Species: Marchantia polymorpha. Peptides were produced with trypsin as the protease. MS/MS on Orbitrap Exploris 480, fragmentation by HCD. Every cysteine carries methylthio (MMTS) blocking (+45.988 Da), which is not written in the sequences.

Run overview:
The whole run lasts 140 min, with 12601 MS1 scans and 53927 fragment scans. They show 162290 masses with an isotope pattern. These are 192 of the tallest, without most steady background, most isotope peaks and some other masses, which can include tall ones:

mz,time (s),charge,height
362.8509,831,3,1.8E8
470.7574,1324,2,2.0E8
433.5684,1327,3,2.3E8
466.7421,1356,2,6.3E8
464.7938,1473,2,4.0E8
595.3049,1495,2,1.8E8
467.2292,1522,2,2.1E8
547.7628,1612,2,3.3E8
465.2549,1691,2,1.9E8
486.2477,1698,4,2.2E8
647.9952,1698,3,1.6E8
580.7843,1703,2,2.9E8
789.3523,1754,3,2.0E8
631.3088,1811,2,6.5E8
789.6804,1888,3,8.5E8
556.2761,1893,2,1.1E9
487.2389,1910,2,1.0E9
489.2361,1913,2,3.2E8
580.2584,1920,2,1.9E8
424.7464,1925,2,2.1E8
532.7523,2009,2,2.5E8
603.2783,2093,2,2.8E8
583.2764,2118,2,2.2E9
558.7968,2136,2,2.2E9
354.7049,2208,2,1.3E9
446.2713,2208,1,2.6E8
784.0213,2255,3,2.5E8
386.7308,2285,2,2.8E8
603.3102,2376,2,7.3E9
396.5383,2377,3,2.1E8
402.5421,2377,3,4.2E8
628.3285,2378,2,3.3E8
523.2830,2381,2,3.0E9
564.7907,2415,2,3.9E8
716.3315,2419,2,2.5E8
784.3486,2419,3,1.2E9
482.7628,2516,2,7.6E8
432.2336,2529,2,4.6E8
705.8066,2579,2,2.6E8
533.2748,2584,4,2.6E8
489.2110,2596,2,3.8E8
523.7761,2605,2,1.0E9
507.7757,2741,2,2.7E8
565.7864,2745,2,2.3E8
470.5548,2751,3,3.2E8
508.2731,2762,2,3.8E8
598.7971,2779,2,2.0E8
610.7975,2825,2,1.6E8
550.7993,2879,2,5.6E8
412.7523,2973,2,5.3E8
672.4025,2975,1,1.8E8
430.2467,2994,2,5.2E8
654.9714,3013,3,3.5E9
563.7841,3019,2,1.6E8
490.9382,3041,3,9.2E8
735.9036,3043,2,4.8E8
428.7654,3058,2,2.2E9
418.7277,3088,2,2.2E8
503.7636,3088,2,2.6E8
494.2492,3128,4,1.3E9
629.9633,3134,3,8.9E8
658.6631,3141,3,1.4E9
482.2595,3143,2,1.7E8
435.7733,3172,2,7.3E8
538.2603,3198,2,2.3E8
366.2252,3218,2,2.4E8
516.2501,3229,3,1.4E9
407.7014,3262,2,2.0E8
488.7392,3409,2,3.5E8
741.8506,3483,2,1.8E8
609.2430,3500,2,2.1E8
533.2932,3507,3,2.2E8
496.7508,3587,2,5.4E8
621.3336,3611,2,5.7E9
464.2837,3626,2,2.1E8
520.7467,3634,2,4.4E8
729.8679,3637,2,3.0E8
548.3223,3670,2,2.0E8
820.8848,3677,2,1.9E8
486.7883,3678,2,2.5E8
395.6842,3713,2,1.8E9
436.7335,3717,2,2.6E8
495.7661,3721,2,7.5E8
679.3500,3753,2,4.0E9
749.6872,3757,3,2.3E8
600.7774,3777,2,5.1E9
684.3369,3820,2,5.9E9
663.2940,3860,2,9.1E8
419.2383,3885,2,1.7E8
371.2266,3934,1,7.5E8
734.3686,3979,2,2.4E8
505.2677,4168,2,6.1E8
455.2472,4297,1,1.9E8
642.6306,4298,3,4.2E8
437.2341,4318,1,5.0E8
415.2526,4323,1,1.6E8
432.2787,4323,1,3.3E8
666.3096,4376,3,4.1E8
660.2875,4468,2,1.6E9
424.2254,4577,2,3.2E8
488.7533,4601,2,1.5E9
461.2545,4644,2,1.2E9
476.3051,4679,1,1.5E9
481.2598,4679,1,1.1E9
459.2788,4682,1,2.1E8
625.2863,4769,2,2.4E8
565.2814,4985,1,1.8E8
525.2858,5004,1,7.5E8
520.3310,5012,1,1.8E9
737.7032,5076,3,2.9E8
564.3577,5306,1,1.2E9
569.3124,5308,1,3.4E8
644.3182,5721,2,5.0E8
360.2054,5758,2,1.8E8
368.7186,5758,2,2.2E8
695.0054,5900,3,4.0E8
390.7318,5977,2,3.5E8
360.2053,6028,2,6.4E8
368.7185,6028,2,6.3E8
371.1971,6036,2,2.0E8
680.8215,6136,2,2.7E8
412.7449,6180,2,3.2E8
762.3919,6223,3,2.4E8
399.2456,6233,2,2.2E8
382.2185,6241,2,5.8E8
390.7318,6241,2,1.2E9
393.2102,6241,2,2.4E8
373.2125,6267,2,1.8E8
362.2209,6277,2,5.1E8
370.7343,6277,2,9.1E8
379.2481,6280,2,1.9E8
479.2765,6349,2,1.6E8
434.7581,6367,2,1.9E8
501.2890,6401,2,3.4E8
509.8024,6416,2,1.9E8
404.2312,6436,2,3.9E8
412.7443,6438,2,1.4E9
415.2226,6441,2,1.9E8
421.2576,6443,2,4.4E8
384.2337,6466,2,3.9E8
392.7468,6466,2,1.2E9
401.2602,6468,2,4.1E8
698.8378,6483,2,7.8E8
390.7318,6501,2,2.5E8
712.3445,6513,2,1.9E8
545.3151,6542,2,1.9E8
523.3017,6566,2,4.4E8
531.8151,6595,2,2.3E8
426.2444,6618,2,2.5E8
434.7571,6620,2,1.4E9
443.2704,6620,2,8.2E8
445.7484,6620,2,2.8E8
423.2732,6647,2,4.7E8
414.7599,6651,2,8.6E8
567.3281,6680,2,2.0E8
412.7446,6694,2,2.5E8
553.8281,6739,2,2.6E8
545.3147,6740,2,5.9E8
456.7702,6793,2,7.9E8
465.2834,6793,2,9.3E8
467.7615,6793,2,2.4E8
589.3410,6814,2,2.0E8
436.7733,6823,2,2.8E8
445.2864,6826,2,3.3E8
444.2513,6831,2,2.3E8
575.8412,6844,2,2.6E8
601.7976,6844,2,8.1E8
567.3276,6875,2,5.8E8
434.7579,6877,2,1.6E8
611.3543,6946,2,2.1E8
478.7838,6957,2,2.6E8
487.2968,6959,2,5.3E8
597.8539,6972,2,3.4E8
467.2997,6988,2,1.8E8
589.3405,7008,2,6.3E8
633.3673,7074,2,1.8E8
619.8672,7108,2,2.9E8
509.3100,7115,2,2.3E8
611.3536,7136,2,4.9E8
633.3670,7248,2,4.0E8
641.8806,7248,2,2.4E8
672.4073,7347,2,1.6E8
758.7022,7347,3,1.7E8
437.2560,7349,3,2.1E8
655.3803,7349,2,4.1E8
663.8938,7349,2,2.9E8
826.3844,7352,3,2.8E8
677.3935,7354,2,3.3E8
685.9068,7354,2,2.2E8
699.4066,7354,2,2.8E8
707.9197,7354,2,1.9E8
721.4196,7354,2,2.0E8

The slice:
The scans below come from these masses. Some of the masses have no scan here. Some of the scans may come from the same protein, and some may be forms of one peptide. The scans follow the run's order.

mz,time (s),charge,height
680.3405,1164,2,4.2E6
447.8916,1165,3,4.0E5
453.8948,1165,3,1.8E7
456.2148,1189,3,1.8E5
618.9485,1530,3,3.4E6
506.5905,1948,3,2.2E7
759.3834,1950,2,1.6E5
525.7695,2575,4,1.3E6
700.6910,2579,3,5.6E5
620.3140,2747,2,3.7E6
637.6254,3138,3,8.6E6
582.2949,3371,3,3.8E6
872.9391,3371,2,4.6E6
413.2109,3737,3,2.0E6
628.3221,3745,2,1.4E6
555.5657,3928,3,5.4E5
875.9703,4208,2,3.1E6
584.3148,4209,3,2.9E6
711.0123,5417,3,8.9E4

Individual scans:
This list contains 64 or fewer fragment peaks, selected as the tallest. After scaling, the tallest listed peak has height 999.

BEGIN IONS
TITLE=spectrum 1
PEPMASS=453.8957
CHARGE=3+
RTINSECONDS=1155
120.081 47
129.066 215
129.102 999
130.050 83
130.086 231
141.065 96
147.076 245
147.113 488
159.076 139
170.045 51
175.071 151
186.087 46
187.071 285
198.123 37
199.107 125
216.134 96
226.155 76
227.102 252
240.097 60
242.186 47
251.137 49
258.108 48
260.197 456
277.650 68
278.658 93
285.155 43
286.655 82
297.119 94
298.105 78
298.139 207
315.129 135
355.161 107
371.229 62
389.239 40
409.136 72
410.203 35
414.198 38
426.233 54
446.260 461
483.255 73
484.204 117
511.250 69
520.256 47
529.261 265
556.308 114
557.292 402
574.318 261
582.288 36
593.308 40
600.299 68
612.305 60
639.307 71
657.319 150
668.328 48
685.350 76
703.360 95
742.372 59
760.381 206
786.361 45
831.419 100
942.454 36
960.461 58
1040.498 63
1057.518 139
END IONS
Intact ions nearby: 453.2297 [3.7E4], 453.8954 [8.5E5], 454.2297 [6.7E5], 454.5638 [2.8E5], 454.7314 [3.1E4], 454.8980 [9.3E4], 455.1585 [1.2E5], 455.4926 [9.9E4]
ID: SSKPEAGEQGELK [near certain, 99%]
Source protein: C2H2-type domain-containing protein (AXG93_93s1050, A0A176WS62)
Fragment annotation:
129.102  y1-H2O
147.113  y1
446.260  y4
260.197  y2
557.292  y5-NH3
187.071  internal GE
529.261  b5
574.318  y5
227.102  internal PE
147.076  a2
130.086  y1-NH3
129.066  internal AG
298.139  internal PEA
760.381  y7
175.071  b2
657.319  b7
159.076  internal GE-CO
1057.518  y10
315.129  internal GEQ
199.107  internal PE-CO
484.204  internal PEAGE
556.308  y5-H2O
355.161  internal PEAG
831.419  y8
216.134  internal SK
703.360  y6
297.119  internal GEQ-H2O
278.658  y5-H2O(2+)
685.350  y6-H2O
226.155  internal KP
639.307  b7-H2O
511.250  b5-H2O
600.299  b6
371.229  y3-H2O
240.097  internal EQ-H2O
742.372  y7-H2O
960.461  y9
426.233  internal KPEA
258.108  internal EQ
520.256  y10-H2O(2+)
242.186  y2-H2O
186.087  internal QG
786.361  b8
285.155  b3-H2O
389.239  y3
593.308  y11(2+)
198.123  internal SK-H2O
582.288  b6-H2O
942.454  y9-H2O

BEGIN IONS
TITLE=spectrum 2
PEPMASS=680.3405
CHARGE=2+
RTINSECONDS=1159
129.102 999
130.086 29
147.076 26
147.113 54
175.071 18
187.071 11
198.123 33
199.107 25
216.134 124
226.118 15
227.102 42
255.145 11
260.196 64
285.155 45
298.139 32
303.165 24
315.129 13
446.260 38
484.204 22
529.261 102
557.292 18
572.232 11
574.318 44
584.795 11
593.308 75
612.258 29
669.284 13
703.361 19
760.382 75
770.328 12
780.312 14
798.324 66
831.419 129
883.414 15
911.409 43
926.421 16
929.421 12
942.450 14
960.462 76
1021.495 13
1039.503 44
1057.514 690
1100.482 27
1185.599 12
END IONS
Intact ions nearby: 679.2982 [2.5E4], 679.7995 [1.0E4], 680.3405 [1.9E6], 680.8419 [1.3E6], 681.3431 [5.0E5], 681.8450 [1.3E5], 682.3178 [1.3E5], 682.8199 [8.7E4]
The same neutral mass as scan 1, in a different charge state and at about the same time. Recurring here: scan 1's y4, y5, y6, y7, y8, y9, y10 and y11(2+).
ID: SSKPEAGEQGELK [near certain, 99%]
Source protein: C2H2-type domain-containing protein (AXG93_93s1050, A0A176WS62)
Fragment annotation:
129.102  y1-H2O
1057.514  y10
831.419  y8
216.134  internal SK
529.261  b5
960.462  y9
760.382  y7
593.308  y11(2+)
260.196  y2
147.113  y1
285.155  b3-H2O
574.318  y5
1039.503  y10-H2O
227.102  internal PE
446.260  y4
198.123  internal SK-H2O
298.139  internal PEA
130.086  y1-NH3
612.258  internal PEAGEQ
1100.482  b11
147.076  a2
199.107  internal PE-CO
303.165  b3
484.204  internal PEAGE
703.361  y6
175.071  b2
557.292  y5-NH3
942.450  y9-H2O
315.129  internal GEQ
1185.599  y11
584.795  y11-NH3(2+)
187.071  internal GE

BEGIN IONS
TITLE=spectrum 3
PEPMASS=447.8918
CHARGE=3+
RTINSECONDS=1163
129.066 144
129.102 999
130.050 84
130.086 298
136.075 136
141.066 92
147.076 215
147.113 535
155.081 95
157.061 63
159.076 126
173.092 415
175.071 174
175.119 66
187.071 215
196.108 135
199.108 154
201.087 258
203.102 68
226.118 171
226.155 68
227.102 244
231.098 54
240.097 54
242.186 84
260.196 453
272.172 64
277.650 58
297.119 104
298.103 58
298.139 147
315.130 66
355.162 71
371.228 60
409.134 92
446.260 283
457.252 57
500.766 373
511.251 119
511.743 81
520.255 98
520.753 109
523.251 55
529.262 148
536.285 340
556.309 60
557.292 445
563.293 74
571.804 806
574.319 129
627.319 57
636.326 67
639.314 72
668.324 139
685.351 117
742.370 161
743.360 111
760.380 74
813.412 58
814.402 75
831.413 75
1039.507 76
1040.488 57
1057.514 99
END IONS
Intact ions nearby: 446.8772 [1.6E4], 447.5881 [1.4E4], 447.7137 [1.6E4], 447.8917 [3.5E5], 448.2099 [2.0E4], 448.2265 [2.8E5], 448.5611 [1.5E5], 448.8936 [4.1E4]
ID: unknown

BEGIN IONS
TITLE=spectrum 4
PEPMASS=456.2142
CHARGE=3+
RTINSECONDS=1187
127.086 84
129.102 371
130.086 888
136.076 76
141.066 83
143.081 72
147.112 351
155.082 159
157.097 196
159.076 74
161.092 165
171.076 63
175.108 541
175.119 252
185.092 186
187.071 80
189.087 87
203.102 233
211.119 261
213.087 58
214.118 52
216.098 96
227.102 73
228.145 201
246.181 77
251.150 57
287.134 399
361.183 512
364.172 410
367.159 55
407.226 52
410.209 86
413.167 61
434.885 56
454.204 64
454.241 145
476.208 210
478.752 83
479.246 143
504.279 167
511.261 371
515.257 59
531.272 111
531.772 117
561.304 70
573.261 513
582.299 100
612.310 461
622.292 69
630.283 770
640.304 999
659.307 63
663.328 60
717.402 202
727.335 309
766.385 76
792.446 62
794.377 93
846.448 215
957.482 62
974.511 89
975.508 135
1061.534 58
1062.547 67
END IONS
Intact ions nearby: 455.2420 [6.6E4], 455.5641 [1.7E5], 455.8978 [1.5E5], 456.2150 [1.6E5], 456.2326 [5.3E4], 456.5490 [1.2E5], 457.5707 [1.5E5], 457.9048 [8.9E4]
ID: ARPEGEPGPDGER [near certain, 99%]
Source protein: SAM-dependent MTase RsmB/NOP-type domain-containing protein (Mp_3g05200, A0AAF6AXL6)
Fragment annotation:
640.304  b6
630.283  y6
573.261  y5
361.183  y3
612.310  a6
364.172  y7(2+)
287.134  y5(2+)
511.261  b5
727.335  y7
211.119  b2-NH3
175.119  y1
476.208  y4
228.145  b2
185.092  internal PD-CO
155.082  internal PG
454.241  b4
794.377  b8
127.086  internal PG-CO
187.071  internal EG
766.385  a8
159.076  internal EG-CO
227.102  internal PE
622.292  b6-H2O
413.167  internal PEGE
213.087  internal PD
367.159  internal PGPD
Likely also present: TTTSQEGRPPYK (3+), giving y1 147.112, b2 203.102, y3 407.226, y4 504.279, y6 717.402, y7 846.448, y9 1061.534

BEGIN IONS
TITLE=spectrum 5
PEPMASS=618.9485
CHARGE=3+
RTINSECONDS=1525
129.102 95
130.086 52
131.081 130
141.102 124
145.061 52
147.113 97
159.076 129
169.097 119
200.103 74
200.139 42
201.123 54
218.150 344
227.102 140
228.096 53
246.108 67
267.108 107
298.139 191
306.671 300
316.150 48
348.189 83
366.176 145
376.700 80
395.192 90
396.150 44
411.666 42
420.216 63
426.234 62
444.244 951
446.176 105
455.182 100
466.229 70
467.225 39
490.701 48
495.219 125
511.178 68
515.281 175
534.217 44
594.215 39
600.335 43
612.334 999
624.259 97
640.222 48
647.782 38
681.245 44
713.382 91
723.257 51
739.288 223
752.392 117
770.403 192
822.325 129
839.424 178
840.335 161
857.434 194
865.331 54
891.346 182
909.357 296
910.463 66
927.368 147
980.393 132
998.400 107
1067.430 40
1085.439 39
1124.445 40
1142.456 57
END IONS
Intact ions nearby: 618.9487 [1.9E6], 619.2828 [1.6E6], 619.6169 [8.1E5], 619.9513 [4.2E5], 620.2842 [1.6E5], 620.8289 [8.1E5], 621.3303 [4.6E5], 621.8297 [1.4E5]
ID: VEHEEDTSASGTPAPEAK [near certain, 99%]
Source protein: C2H2-type domain-containing protein (AXG93_93s1050, A0A176WS62)
Fragment annotation:
612.334  y6
444.244  y4
218.150  y2
306.671  y6(2+)
909.357  b8-H2O
739.288  b6
857.434  y9
770.403  y8
298.139  internal APE
839.424  y9-H2O
515.281  y5
840.335  b7
927.368  b8
366.176  b3
227.102  internal PE
980.393  b9-H2O
131.081  internal SA-CO
159.076  internal SA
822.325  b7-H2O
495.219  b4
141.102  internal PA-CO
169.097  internal PA
752.392  y8-H2O
267.108  internal EH
998.400  b9
455.182  b8-H2O(2+)
624.259  b5
147.113  y1
129.102  y1-H2O
713.382  y7
395.192  internal PAPE
348.189  y7-H2O(2+)
376.700  y8-H2O(2+)
466.229  internal PAPEA
511.178  internal HEED
246.108  internal SAS
910.463  y10-H2O
420.216  y9-H2O(2+)
426.234  y4-H2O
1142.456  b11
201.123  a2
228.096  internal SAS-H2O
130.086  y1-NH3
145.061  internal SG
490.701  b9-H2O(2+)
396.150  internal EHE
534.217  b10-H2O(2+)
411.666  b7-H2O(2+)
200.139  y2-H2O
1124.445  b11-H2O
1067.430  b10-H2O
467.225  a4
1085.439  b10

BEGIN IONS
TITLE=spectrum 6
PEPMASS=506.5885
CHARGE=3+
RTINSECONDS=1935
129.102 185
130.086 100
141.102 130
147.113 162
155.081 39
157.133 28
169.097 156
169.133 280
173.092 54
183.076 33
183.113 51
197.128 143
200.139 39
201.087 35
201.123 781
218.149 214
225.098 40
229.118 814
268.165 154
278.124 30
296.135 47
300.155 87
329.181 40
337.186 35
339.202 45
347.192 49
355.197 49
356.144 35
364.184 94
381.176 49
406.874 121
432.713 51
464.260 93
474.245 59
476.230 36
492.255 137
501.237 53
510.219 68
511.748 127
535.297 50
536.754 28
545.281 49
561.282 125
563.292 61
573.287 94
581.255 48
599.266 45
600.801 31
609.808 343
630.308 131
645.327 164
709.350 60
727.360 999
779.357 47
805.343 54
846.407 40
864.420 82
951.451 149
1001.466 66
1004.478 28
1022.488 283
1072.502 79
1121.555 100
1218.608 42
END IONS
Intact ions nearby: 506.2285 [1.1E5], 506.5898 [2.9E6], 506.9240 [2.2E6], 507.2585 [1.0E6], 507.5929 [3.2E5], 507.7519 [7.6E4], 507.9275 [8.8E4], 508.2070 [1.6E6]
ID: VEAPVASHPGPEEAK [near certain, 99%]
Source protein: C2H2-type domain-containing protein (AXG93_93s1050, A0A176WS62)
Fragment annotation:
727.360  y7
229.118  b2
201.123  a2
609.808  y12(2+)
1022.488  y10
169.133  internal PV-CO
218.149  y2
129.102  y1-H2O
645.327  y13(2+)
147.113  y1
169.097  internal AP
268.165  internal APV
951.451  y9
197.128  internal PV
492.255  internal PVASH
630.308  y6
141.102  internal AP-CO
511.748  y10(2+)
561.282  y11(2+)
406.874  y12(3+)
1121.555  y11
130.086  y1-NH3
364.184  y7(2+)
573.287  y5
300.155  b3
864.420  y8
510.219  internal PGPEE
709.350  y7-H2O
173.092  internal EA-CO
432.713  y8(2+)
381.176  internal PGPE
347.192  y3
355.197  internal PVAS
581.255  internal PGPEEA
296.135  internal ASH
339.202  internal APVA
1218.608  y12
225.098  internal SH
846.407  y8-H2O
329.181  y3-H2O
155.081  internal PG
200.139  y2-H2O
476.230  y4
356.144  internal PEE
201.087  internal EA
183.076  internal EA-H2O
600.801  y12-H2O(2+)
278.124  internal ASH-H2O
1004.478  y10-H2O

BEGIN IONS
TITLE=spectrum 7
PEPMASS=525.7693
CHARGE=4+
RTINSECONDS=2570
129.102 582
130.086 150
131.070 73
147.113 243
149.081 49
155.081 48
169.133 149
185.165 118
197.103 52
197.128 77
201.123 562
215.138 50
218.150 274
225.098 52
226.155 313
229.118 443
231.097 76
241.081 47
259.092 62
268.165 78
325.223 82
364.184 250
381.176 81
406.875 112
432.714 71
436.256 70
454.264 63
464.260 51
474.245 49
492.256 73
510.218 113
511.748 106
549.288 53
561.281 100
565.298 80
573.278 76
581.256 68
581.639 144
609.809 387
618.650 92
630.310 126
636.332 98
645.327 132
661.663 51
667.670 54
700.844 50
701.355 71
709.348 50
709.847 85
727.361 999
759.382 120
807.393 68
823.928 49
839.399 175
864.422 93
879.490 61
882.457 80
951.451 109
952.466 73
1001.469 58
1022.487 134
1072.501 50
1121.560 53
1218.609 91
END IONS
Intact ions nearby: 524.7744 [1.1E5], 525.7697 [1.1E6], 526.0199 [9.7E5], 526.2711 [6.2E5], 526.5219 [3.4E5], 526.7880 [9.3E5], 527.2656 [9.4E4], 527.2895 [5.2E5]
Against scan 6, the neutral mass is about 582.30 Da heavier. The peaks in common include scan 6's y10, y10(2+), y11, y11(2+), y12, y12(2+), y12(3+) and y13(2+). Shifted by that mass: scan 6's b3 to 882.457 (b8 here).
ID: VEEPKVEAPVASHPGPEEAK [near certain, 99%]
Source protein: C2H2-type domain-containing protein (AXG93_93s1050, A0A176WS62)
Fragment annotation:
727.361  y7
129.102  y1-H2O
201.123  a2
229.118  b2
609.809  y12(2+)
226.155  internal PK
218.150  y2
364.184  y7(2+)
147.113  y1
130.086  y1-NH3
169.133  internal PV-CO
581.639  y17(3+)
1022.487  y10
645.327  y13(2+)
630.310  y6
759.382  y15(2+)
510.218  internal PGPEE
406.875  y12(3+)
951.451  y9
511.748  y10(2+)
561.281  y11(2+)
864.422  y8
1218.609  y12
709.847  y14(2+)
325.223  internal PKV
381.176  internal PGPE
565.298  b5-H2O
882.457  b8
268.165  internal APV
197.128  internal PV
231.097  internal EE-CO
492.256  internal PVASH
432.714  y8(2+)
581.256  internal PGPEEA
454.264  internal EPKV
259.092  internal EE
667.670  y19(3+)
549.288  y16(3+)
1121.560  y11
197.103  internal SH-CO
225.098  internal SH
700.844  y14-H2O(2+)
709.348  y7-H2O
155.081  internal PG
241.081  internal EE-H2O

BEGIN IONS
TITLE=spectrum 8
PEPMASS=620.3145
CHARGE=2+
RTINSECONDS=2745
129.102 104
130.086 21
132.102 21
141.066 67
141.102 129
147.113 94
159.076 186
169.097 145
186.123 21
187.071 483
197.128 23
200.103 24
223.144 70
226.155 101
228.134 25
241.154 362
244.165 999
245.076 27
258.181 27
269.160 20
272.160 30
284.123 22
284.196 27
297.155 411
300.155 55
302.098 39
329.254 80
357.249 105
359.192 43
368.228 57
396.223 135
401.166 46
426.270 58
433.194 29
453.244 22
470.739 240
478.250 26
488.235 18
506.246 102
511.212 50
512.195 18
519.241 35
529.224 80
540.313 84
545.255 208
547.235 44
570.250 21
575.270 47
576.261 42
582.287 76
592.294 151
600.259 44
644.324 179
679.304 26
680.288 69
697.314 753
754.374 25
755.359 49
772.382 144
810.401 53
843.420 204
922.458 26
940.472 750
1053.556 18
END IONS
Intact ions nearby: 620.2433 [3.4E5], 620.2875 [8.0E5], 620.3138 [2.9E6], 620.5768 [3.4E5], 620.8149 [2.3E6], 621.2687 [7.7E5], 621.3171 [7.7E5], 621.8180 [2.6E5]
ID: GEIPAQVGEDPK [near certain, 99%]
Source protein: C2H2-type domain-containing protein (AXG93_93s1050, A0A176WS62)
Fragment annotation:
244.165  y2
940.472  y9
187.071  b2
297.155  internal PAQ
470.739  y9(2+)
545.255  y5
843.420  y8
159.076  a2
644.324  y6
169.097  internal PA
772.382  y7
396.223  internal PAQV
141.102  internal PA-CO
129.102  y1-H2O
226.155  y2-H2O
147.113  y1
582.287  internal PAQVGE
300.155  b3
755.359  y7-NH3
401.166  internal VGED
359.192  y3
302.098  internal GED
272.160  a3
245.076  internal ED
922.458  y9-H2O
228.134  internal QV
754.374  y7-H2O
200.103  internal AQ
453.244  internal PAQVG
130.086  y1-NH3
1053.556  y10
488.235  y4

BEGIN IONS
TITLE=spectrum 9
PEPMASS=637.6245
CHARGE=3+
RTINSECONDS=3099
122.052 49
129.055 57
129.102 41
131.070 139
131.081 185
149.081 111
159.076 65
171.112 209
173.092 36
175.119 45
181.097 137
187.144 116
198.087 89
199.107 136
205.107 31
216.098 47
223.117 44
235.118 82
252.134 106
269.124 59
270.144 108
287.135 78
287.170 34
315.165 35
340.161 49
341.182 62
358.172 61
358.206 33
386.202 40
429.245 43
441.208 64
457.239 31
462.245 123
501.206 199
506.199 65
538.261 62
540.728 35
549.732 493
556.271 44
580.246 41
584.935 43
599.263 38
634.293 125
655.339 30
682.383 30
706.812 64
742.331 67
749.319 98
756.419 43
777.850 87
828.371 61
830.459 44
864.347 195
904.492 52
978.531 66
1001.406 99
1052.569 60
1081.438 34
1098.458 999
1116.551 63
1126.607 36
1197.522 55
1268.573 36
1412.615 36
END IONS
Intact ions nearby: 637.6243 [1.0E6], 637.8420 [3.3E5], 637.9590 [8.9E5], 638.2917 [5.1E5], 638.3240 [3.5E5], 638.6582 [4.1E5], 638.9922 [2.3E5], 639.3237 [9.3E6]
ID: SAPTAAGSAVPHDDGDTWR [near certain, 99%]
Source protein: C2H2-type domain-containing protein (AXG93_93s1050, A0A176WS62)
Fragment annotation:
1098.458  y9
549.732  y9(2+)
171.112  internal AV
501.206  y8(2+)
864.347  y7
131.081  a2
181.097  internal PT-H2O
199.107  internal PT
634.293  y5
462.245  y3
270.144  internal APT
252.134  internal APT-H2O
1001.406  y8
749.319  y6
198.087  internal AGS-H2O
777.850  y15(2+)
235.118  internal PH
287.135  internal AAGS
742.331  y14(2+)
159.076  b2
706.812  y13(2+)
341.182  internal APTA
538.261  b7-H2O
828.371  y16(2+)
1197.522  y10
216.098  internal AGS
175.119  y1
556.271  b7
584.935  y17(3+)
599.263  y10(2+)
1412.615  y13
1268.573  y11
173.092  internal TA
315.165  internal GSAV
540.728  y9-H2O(2+)
1081.438  y9-NH3

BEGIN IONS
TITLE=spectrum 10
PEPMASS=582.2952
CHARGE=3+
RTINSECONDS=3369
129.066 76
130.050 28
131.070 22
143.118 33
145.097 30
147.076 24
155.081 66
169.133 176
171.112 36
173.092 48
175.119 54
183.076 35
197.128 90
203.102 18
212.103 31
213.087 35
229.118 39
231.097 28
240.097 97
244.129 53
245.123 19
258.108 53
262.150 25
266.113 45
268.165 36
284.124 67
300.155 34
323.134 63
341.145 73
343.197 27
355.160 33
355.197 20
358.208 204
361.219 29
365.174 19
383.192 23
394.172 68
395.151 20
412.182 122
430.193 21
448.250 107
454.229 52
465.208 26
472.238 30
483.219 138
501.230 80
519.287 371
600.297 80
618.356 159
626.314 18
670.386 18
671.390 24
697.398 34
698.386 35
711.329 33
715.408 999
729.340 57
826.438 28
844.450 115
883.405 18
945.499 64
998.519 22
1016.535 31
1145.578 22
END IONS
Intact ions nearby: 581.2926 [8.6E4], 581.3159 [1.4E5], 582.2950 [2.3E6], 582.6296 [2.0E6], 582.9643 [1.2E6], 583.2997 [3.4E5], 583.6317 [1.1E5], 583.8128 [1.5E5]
ID: EQTAAVEATEPVASVSR [near certain, 99%]
Source protein: C2H2-type domain-containing protein (AXG93_93s1050, A0A176WS62)
Fragment annotation:
715.408  y7
519.287  y5
358.208  y7(2+)
169.133  internal PV-CO
618.356  y6
483.219  b5-H2O
412.182  b4-H2O
844.450  y8
448.250  y4
240.097  b2-H2O
197.128  internal PV
600.297  b6
501.230  b5
341.145  b3-H2O
155.081  internal TA-H2O
945.499  y9
729.340  b7
175.119  y1
244.129  internal TAA
258.108  b2
173.092  internal TA
229.118  internal VE
268.165  internal PVA
171.112  internal AV
698.386  y7-NH3
213.087  internal TE-H2O
300.155  internal AVE
697.398  y7-H2O
711.329  b7-H2O
143.118  internal AV-CO
1016.535  y10
145.097  internal TA-CO
361.219  y3
231.097  internal TE
826.438  y8-H2O
343.197  internal TAAV
262.150  y2
998.519  y10-H2O
1145.578  y11
430.193  b4
355.197  internal PVAS
245.123  y2-NH3
203.102  internal TE-CO

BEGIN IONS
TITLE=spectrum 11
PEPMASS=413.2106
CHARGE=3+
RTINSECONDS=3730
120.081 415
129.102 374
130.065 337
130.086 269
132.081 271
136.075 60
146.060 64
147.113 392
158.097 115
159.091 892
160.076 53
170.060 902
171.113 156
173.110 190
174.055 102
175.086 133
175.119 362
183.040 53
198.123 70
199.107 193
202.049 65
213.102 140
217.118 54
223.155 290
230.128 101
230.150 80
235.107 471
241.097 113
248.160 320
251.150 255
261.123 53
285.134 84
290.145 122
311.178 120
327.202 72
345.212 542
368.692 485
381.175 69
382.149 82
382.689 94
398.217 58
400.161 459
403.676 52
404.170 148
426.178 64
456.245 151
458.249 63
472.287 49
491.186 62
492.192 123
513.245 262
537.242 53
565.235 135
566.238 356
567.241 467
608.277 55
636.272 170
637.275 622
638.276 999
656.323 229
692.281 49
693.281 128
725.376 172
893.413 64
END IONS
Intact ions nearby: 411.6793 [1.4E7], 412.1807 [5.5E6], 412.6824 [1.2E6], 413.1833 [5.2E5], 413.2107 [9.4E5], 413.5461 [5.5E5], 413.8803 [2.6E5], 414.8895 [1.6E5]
ID: DFHLPT(-18.01)AEPTK [likely, 70%] or DFHLPTAE(-18.01)PTK [long shot, 15%] or none of these [long shot, 15%]
Source protein: C2H2-type domain-containing protein (AXG93_93s1050, A0A176WS62)
Fragment annotation (top candidate):
345.212  y3
235.107  a2
400.161  b3
120.081  immonium F
147.113  y1
129.102  y1-H2O
248.160  y2
130.086  y1-NH3
513.245  b4
173.110  y3(2+)
725.376  y7
456.245  y4-H2O
382.689  b7(2+)
382.149  b3-H2O
230.150  y2-H2O
327.202  y3-H2O
381.175  internal PT(-18.01)AE
893.413  b8
398.217  internal FHL

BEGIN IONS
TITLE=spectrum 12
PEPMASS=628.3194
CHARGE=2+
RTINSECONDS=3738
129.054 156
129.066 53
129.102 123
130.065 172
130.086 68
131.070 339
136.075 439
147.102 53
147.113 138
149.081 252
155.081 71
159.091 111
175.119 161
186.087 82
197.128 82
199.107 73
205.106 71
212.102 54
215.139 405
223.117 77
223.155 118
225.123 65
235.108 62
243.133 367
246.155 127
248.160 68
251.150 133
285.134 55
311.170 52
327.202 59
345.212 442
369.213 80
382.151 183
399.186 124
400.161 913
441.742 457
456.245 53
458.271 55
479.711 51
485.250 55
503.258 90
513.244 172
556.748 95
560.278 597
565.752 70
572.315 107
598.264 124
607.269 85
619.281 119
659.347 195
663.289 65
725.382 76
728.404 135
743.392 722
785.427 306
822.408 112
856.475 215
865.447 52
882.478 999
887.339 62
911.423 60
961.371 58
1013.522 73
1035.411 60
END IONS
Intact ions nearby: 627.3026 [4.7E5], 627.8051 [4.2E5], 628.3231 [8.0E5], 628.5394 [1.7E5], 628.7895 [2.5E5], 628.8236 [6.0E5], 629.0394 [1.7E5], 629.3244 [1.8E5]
ID: DFHLPTAEPTK [near certain, 99%]
Source protein: C2H2-type domain-containing protein (AXG93_93s1050, A0A176WS62)
Fragment annotation:
400.161  b3
743.392  y7
345.212  y3
856.475  y8
382.151  b3-H2O
513.244  b4
147.113  y1
399.186  internal PTAE
129.102  y1-H2O
725.382  y7-H2O
130.086  y1-NH3
248.160  y2
235.108  a2
911.423  b8
327.202  y3-H2O
485.250  a4
456.245  y4-H2O

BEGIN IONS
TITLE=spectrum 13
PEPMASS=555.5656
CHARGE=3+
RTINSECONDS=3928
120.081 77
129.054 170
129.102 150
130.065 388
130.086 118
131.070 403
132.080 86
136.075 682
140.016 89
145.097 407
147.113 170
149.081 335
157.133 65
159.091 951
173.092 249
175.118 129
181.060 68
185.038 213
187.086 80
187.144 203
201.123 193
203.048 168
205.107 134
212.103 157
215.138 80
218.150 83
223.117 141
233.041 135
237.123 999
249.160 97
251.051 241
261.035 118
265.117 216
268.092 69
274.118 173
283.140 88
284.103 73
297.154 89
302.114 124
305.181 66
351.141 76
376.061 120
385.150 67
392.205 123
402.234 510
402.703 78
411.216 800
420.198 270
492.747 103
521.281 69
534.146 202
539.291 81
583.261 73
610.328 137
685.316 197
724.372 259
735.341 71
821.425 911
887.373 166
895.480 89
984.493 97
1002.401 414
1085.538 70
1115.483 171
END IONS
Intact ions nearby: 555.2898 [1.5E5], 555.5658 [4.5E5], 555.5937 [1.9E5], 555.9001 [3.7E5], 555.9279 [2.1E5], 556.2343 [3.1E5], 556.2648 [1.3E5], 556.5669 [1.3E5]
ID: ECDWTYPNAHPSAK [near certain, 99%]
Source protein: C2H2-type domain-containing protein (AXG93_93s1050, A0A176WS62)
Fragment annotation:
237.123  internal TY-CO
159.091  immonium W
821.425  y8
411.216  y8(2+)
136.075  immonium Y
402.234  y4
420.198  internal PNAH
724.372  y7
251.051  a2
265.117  internal TY
685.316  y12-NH3(2+)
201.123  y2-NH3
274.118  internal DW-CO
147.113  y1
212.103  internal PN
129.102  y1-H2O
610.328  y6
302.114  internal DW
376.061  b3-H2O
261.035  b2-H2O
130.086  y1-NH3
492.747  y9(2+)
984.493  y9
297.154  y6-NH3(2+)
283.140  internal PNA
218.150  y2
539.291  y5
402.703  y8-NH3(2+)
1085.538  y10
521.281  y5-H2O
305.181  y3

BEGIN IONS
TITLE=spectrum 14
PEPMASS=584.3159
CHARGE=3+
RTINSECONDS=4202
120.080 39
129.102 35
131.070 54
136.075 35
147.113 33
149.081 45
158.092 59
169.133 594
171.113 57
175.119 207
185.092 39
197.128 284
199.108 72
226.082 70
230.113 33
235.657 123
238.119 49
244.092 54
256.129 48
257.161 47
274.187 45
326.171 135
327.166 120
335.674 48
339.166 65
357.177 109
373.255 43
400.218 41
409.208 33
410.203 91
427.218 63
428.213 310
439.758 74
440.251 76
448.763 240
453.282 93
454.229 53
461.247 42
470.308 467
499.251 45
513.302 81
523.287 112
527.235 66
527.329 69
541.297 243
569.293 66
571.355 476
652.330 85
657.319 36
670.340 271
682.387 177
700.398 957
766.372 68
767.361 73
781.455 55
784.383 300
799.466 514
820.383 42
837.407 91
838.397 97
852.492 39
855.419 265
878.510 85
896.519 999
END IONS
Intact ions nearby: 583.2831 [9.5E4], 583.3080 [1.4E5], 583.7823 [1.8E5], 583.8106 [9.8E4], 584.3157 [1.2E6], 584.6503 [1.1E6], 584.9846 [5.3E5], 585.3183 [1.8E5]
ID: TPSAALENAPVETPVVR [near certain, 99%]
Source protein: C2H2-type domain-containing protein (AXG93_93s1050, A0A176WS62)
Fragment annotation:
896.519  y8
700.398  y6
169.133  internal PV-CO
799.466  y7
571.355  y5
470.308  y4
428.213  b5
784.383  b8
197.128  internal PV
670.340  b7
855.419  b9
541.297  b6
448.763  y8(2+)
175.119  y1
682.387  y6-H2O
326.171  internal PVE
235.657  y4(2+)
327.166  internal PSAA
523.287  b6-H2O
357.177  b4
838.397  b9-NH3
453.282  y4-NH3
410.203  b5-H2O
837.407  b9-H2O
878.510  y8-H2O
652.330  b7-H2O
513.302  a6
440.251  y8-NH3(2+)
439.758  y8-H2O(2+)
767.361  b8-NH3
199.108  b2
226.082  internal EN-H2O
766.372  b8-H2O
569.293  internal PSAALE
339.166  b4-H2O
427.218  internal PVET
158.092  y1-NH3
171.113  a2
781.455  y7-H2O
244.092  internal EN
238.119  internal PSA-H2O
256.129  internal PSA
257.161  y2-NH3
274.187  y2
373.255  y3
400.218  a5
185.092  internal PS
230.113  internal SAA

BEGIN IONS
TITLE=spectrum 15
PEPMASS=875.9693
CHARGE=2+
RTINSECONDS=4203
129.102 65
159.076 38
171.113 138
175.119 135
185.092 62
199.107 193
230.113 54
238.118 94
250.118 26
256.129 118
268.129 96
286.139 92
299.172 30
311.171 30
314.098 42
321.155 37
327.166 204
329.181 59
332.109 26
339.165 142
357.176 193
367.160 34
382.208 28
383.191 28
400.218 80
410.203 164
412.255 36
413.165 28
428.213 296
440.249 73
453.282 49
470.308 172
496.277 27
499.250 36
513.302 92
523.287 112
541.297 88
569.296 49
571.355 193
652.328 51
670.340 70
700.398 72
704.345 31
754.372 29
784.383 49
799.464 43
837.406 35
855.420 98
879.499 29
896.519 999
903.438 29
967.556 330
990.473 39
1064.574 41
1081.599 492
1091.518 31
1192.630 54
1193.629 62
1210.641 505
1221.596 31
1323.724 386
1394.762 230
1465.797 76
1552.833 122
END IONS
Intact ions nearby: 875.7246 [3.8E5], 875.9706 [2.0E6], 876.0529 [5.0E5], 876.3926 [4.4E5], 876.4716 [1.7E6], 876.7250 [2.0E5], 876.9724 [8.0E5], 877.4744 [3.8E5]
The same neutral mass as scan 14, at another charge and at about the same time. The peaks in common include scan 14's b8, b9, y1, y4, y5, y6, y7 and y8.
ID: TPSAALENAPVETPVVR [near certain, 99%]
Source protein: C2H2-type domain-containing protein (AXG93_93s1050, A0A176WS62)
Fragment annotation:
896.519  y8
1210.641  y11
1081.599  y10
1323.724  y12
967.556  y9
428.213  b5
1394.762  y13
327.166  internal PSAA
571.355  y5
357.176  b4
199.107  b2
470.308  y4
410.203  b5-H2O
339.165  b4-H2O
171.113  a2
175.119  y1
1552.833  y15
256.129  internal PSA
523.287  b6-H2O
855.420  b9
268.129  b3-H2O
238.118  internal PSA-H2O
513.302  a6
286.139  b3
541.297  b6
400.218  a5
1465.797  y14
440.249  y8-NH3(2+)
700.398  y6
670.340  b7
1193.629  y11-H2O M+1
185.092  internal PS
329.181  a4
1192.630  y11-H2O
230.113  internal SAA
652.328  b7-H2O
569.296  internal PSAALE
453.282  y4-NH3
784.383  b8
799.464  y7
1064.574  y10-NH3
159.076  internal SA
837.406  b9-H2O
879.499  y8-NH3
382.208  internal NAPV
Likely also present: EDSVETSAKEEAEETSAQDLEEAK (3+), giving b3 332.109, y6 704.345, y8 903.438, y9 990.473, y10 1091.518

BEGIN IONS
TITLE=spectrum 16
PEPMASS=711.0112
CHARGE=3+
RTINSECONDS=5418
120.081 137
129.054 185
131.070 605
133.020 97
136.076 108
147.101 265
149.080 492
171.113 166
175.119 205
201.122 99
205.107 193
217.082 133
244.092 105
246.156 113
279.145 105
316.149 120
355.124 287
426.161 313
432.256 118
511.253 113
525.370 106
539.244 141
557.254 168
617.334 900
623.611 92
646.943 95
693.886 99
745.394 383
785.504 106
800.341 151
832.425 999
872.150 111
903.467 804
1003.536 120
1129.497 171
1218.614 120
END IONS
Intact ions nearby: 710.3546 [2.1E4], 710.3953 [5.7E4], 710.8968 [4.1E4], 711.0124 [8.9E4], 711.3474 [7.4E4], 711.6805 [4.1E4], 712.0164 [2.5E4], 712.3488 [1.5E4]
ID: EAGDAIGEGLSEVASQGQSVAR [near certain, 99%]
Source protein: NAD(P)-binding domain-containing protein (AXG93_685s1050, A0A176WFE3)
Fragment annotation:
832.425  y8
617.334  y6
903.467  y9
745.394  y7
426.161  b5-H2O
355.124  b4-H2O
175.119  y1
1129.497  b12
557.254  b6
171.113  internal IG
800.341  b9
539.244  b6-H2O
217.082  internal SE
1218.614  y12
316.149  internal SEV
432.256  y4
246.156  y2
244.092  internal AGD
201.122  internal LS

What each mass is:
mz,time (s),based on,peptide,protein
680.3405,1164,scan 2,SSKPEAGEQGELK,C2H2-type domain-containing protein (A0A176WS62)
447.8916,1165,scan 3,unassigned,-
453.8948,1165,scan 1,SSKPEAGEQGELK,C2H2-type domain-containing protein (A0A176WS62)
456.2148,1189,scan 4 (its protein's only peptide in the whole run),ARPEGEPGPDGER,SAM-dependent MTase RsmB/NOP-type domain-containing protein (A0AAF6AXL6) (rests on one peptide)
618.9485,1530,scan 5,VEHEEDTSASGTPAPEAK,C2H2-type domain-containing protein (A0A176WS62)
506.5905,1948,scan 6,VEAPVASHPGPEEAK,C2H2-type domain-containing protein (A0A176WS62)
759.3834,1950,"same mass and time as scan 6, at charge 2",VEAPVASHPGPEEAK,C2H2-type domain-containing protein (A0A176WS62)
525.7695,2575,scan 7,VEEPKVEAPVASHPGPEEAK,C2H2-type domain-containing protein (A0A176WS62)
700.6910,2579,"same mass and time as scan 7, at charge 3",VEEPKVEAPVASHPGPEEAK,C2H2-type domain-containing protein (A0A176WS62)
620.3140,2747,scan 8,GEIPAQVGEDPK,C2H2-type domain-containing protein (A0A176WS62)
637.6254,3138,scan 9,SAPTAAGSAVPHDDGDTWR,C2H2-type domain-containing protein (A0A176WS62)
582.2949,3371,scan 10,EQTAAVEATEPVASVSR,C2H2-type domain-containing protein (A0A176WS62)
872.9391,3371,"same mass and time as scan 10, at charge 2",EQTAAVEATEPVASVSR,C2H2-type domain-containing protein (A0A176WS62)
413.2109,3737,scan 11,DFHLPT(-18.01)AEPTK (site uncertain),C2H2-type domain-containing protein (A0A176WS62)
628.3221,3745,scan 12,DFHLPTAEPTK,C2H2-type domain-containing protein (A0A176WS62)
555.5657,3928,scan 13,ECDWTYPNAHPSAK,C2H2-type domain-containing protein (A0A176WS62)
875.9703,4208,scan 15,TPSAALENAPVETPVVR,C2H2-type domain-containing protein (A0A176WS62)
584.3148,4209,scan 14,TPSAALENAPVETPVVR,C2H2-type domain-containing protein (A0A176WS62)
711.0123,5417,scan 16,EAGDAIGEGLSEVASQGQSVAR,NAD(P)-binding domain-containing protein (A0A176WFE3)

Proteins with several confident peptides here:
- Scans 1, 2, 5, 6, 7, 8, 9, 10, 11, 12, 13, 14 and 15: 10 peptides of C2H2-type domain-containing protein (AXG93_93s1050, A0A176WS62). These scans cover residues 881-892, 931-948, 964-982, 985-998, 1042-1069, 1073-1092, 1181-1197 and 1245-1257 of its 1338 residues.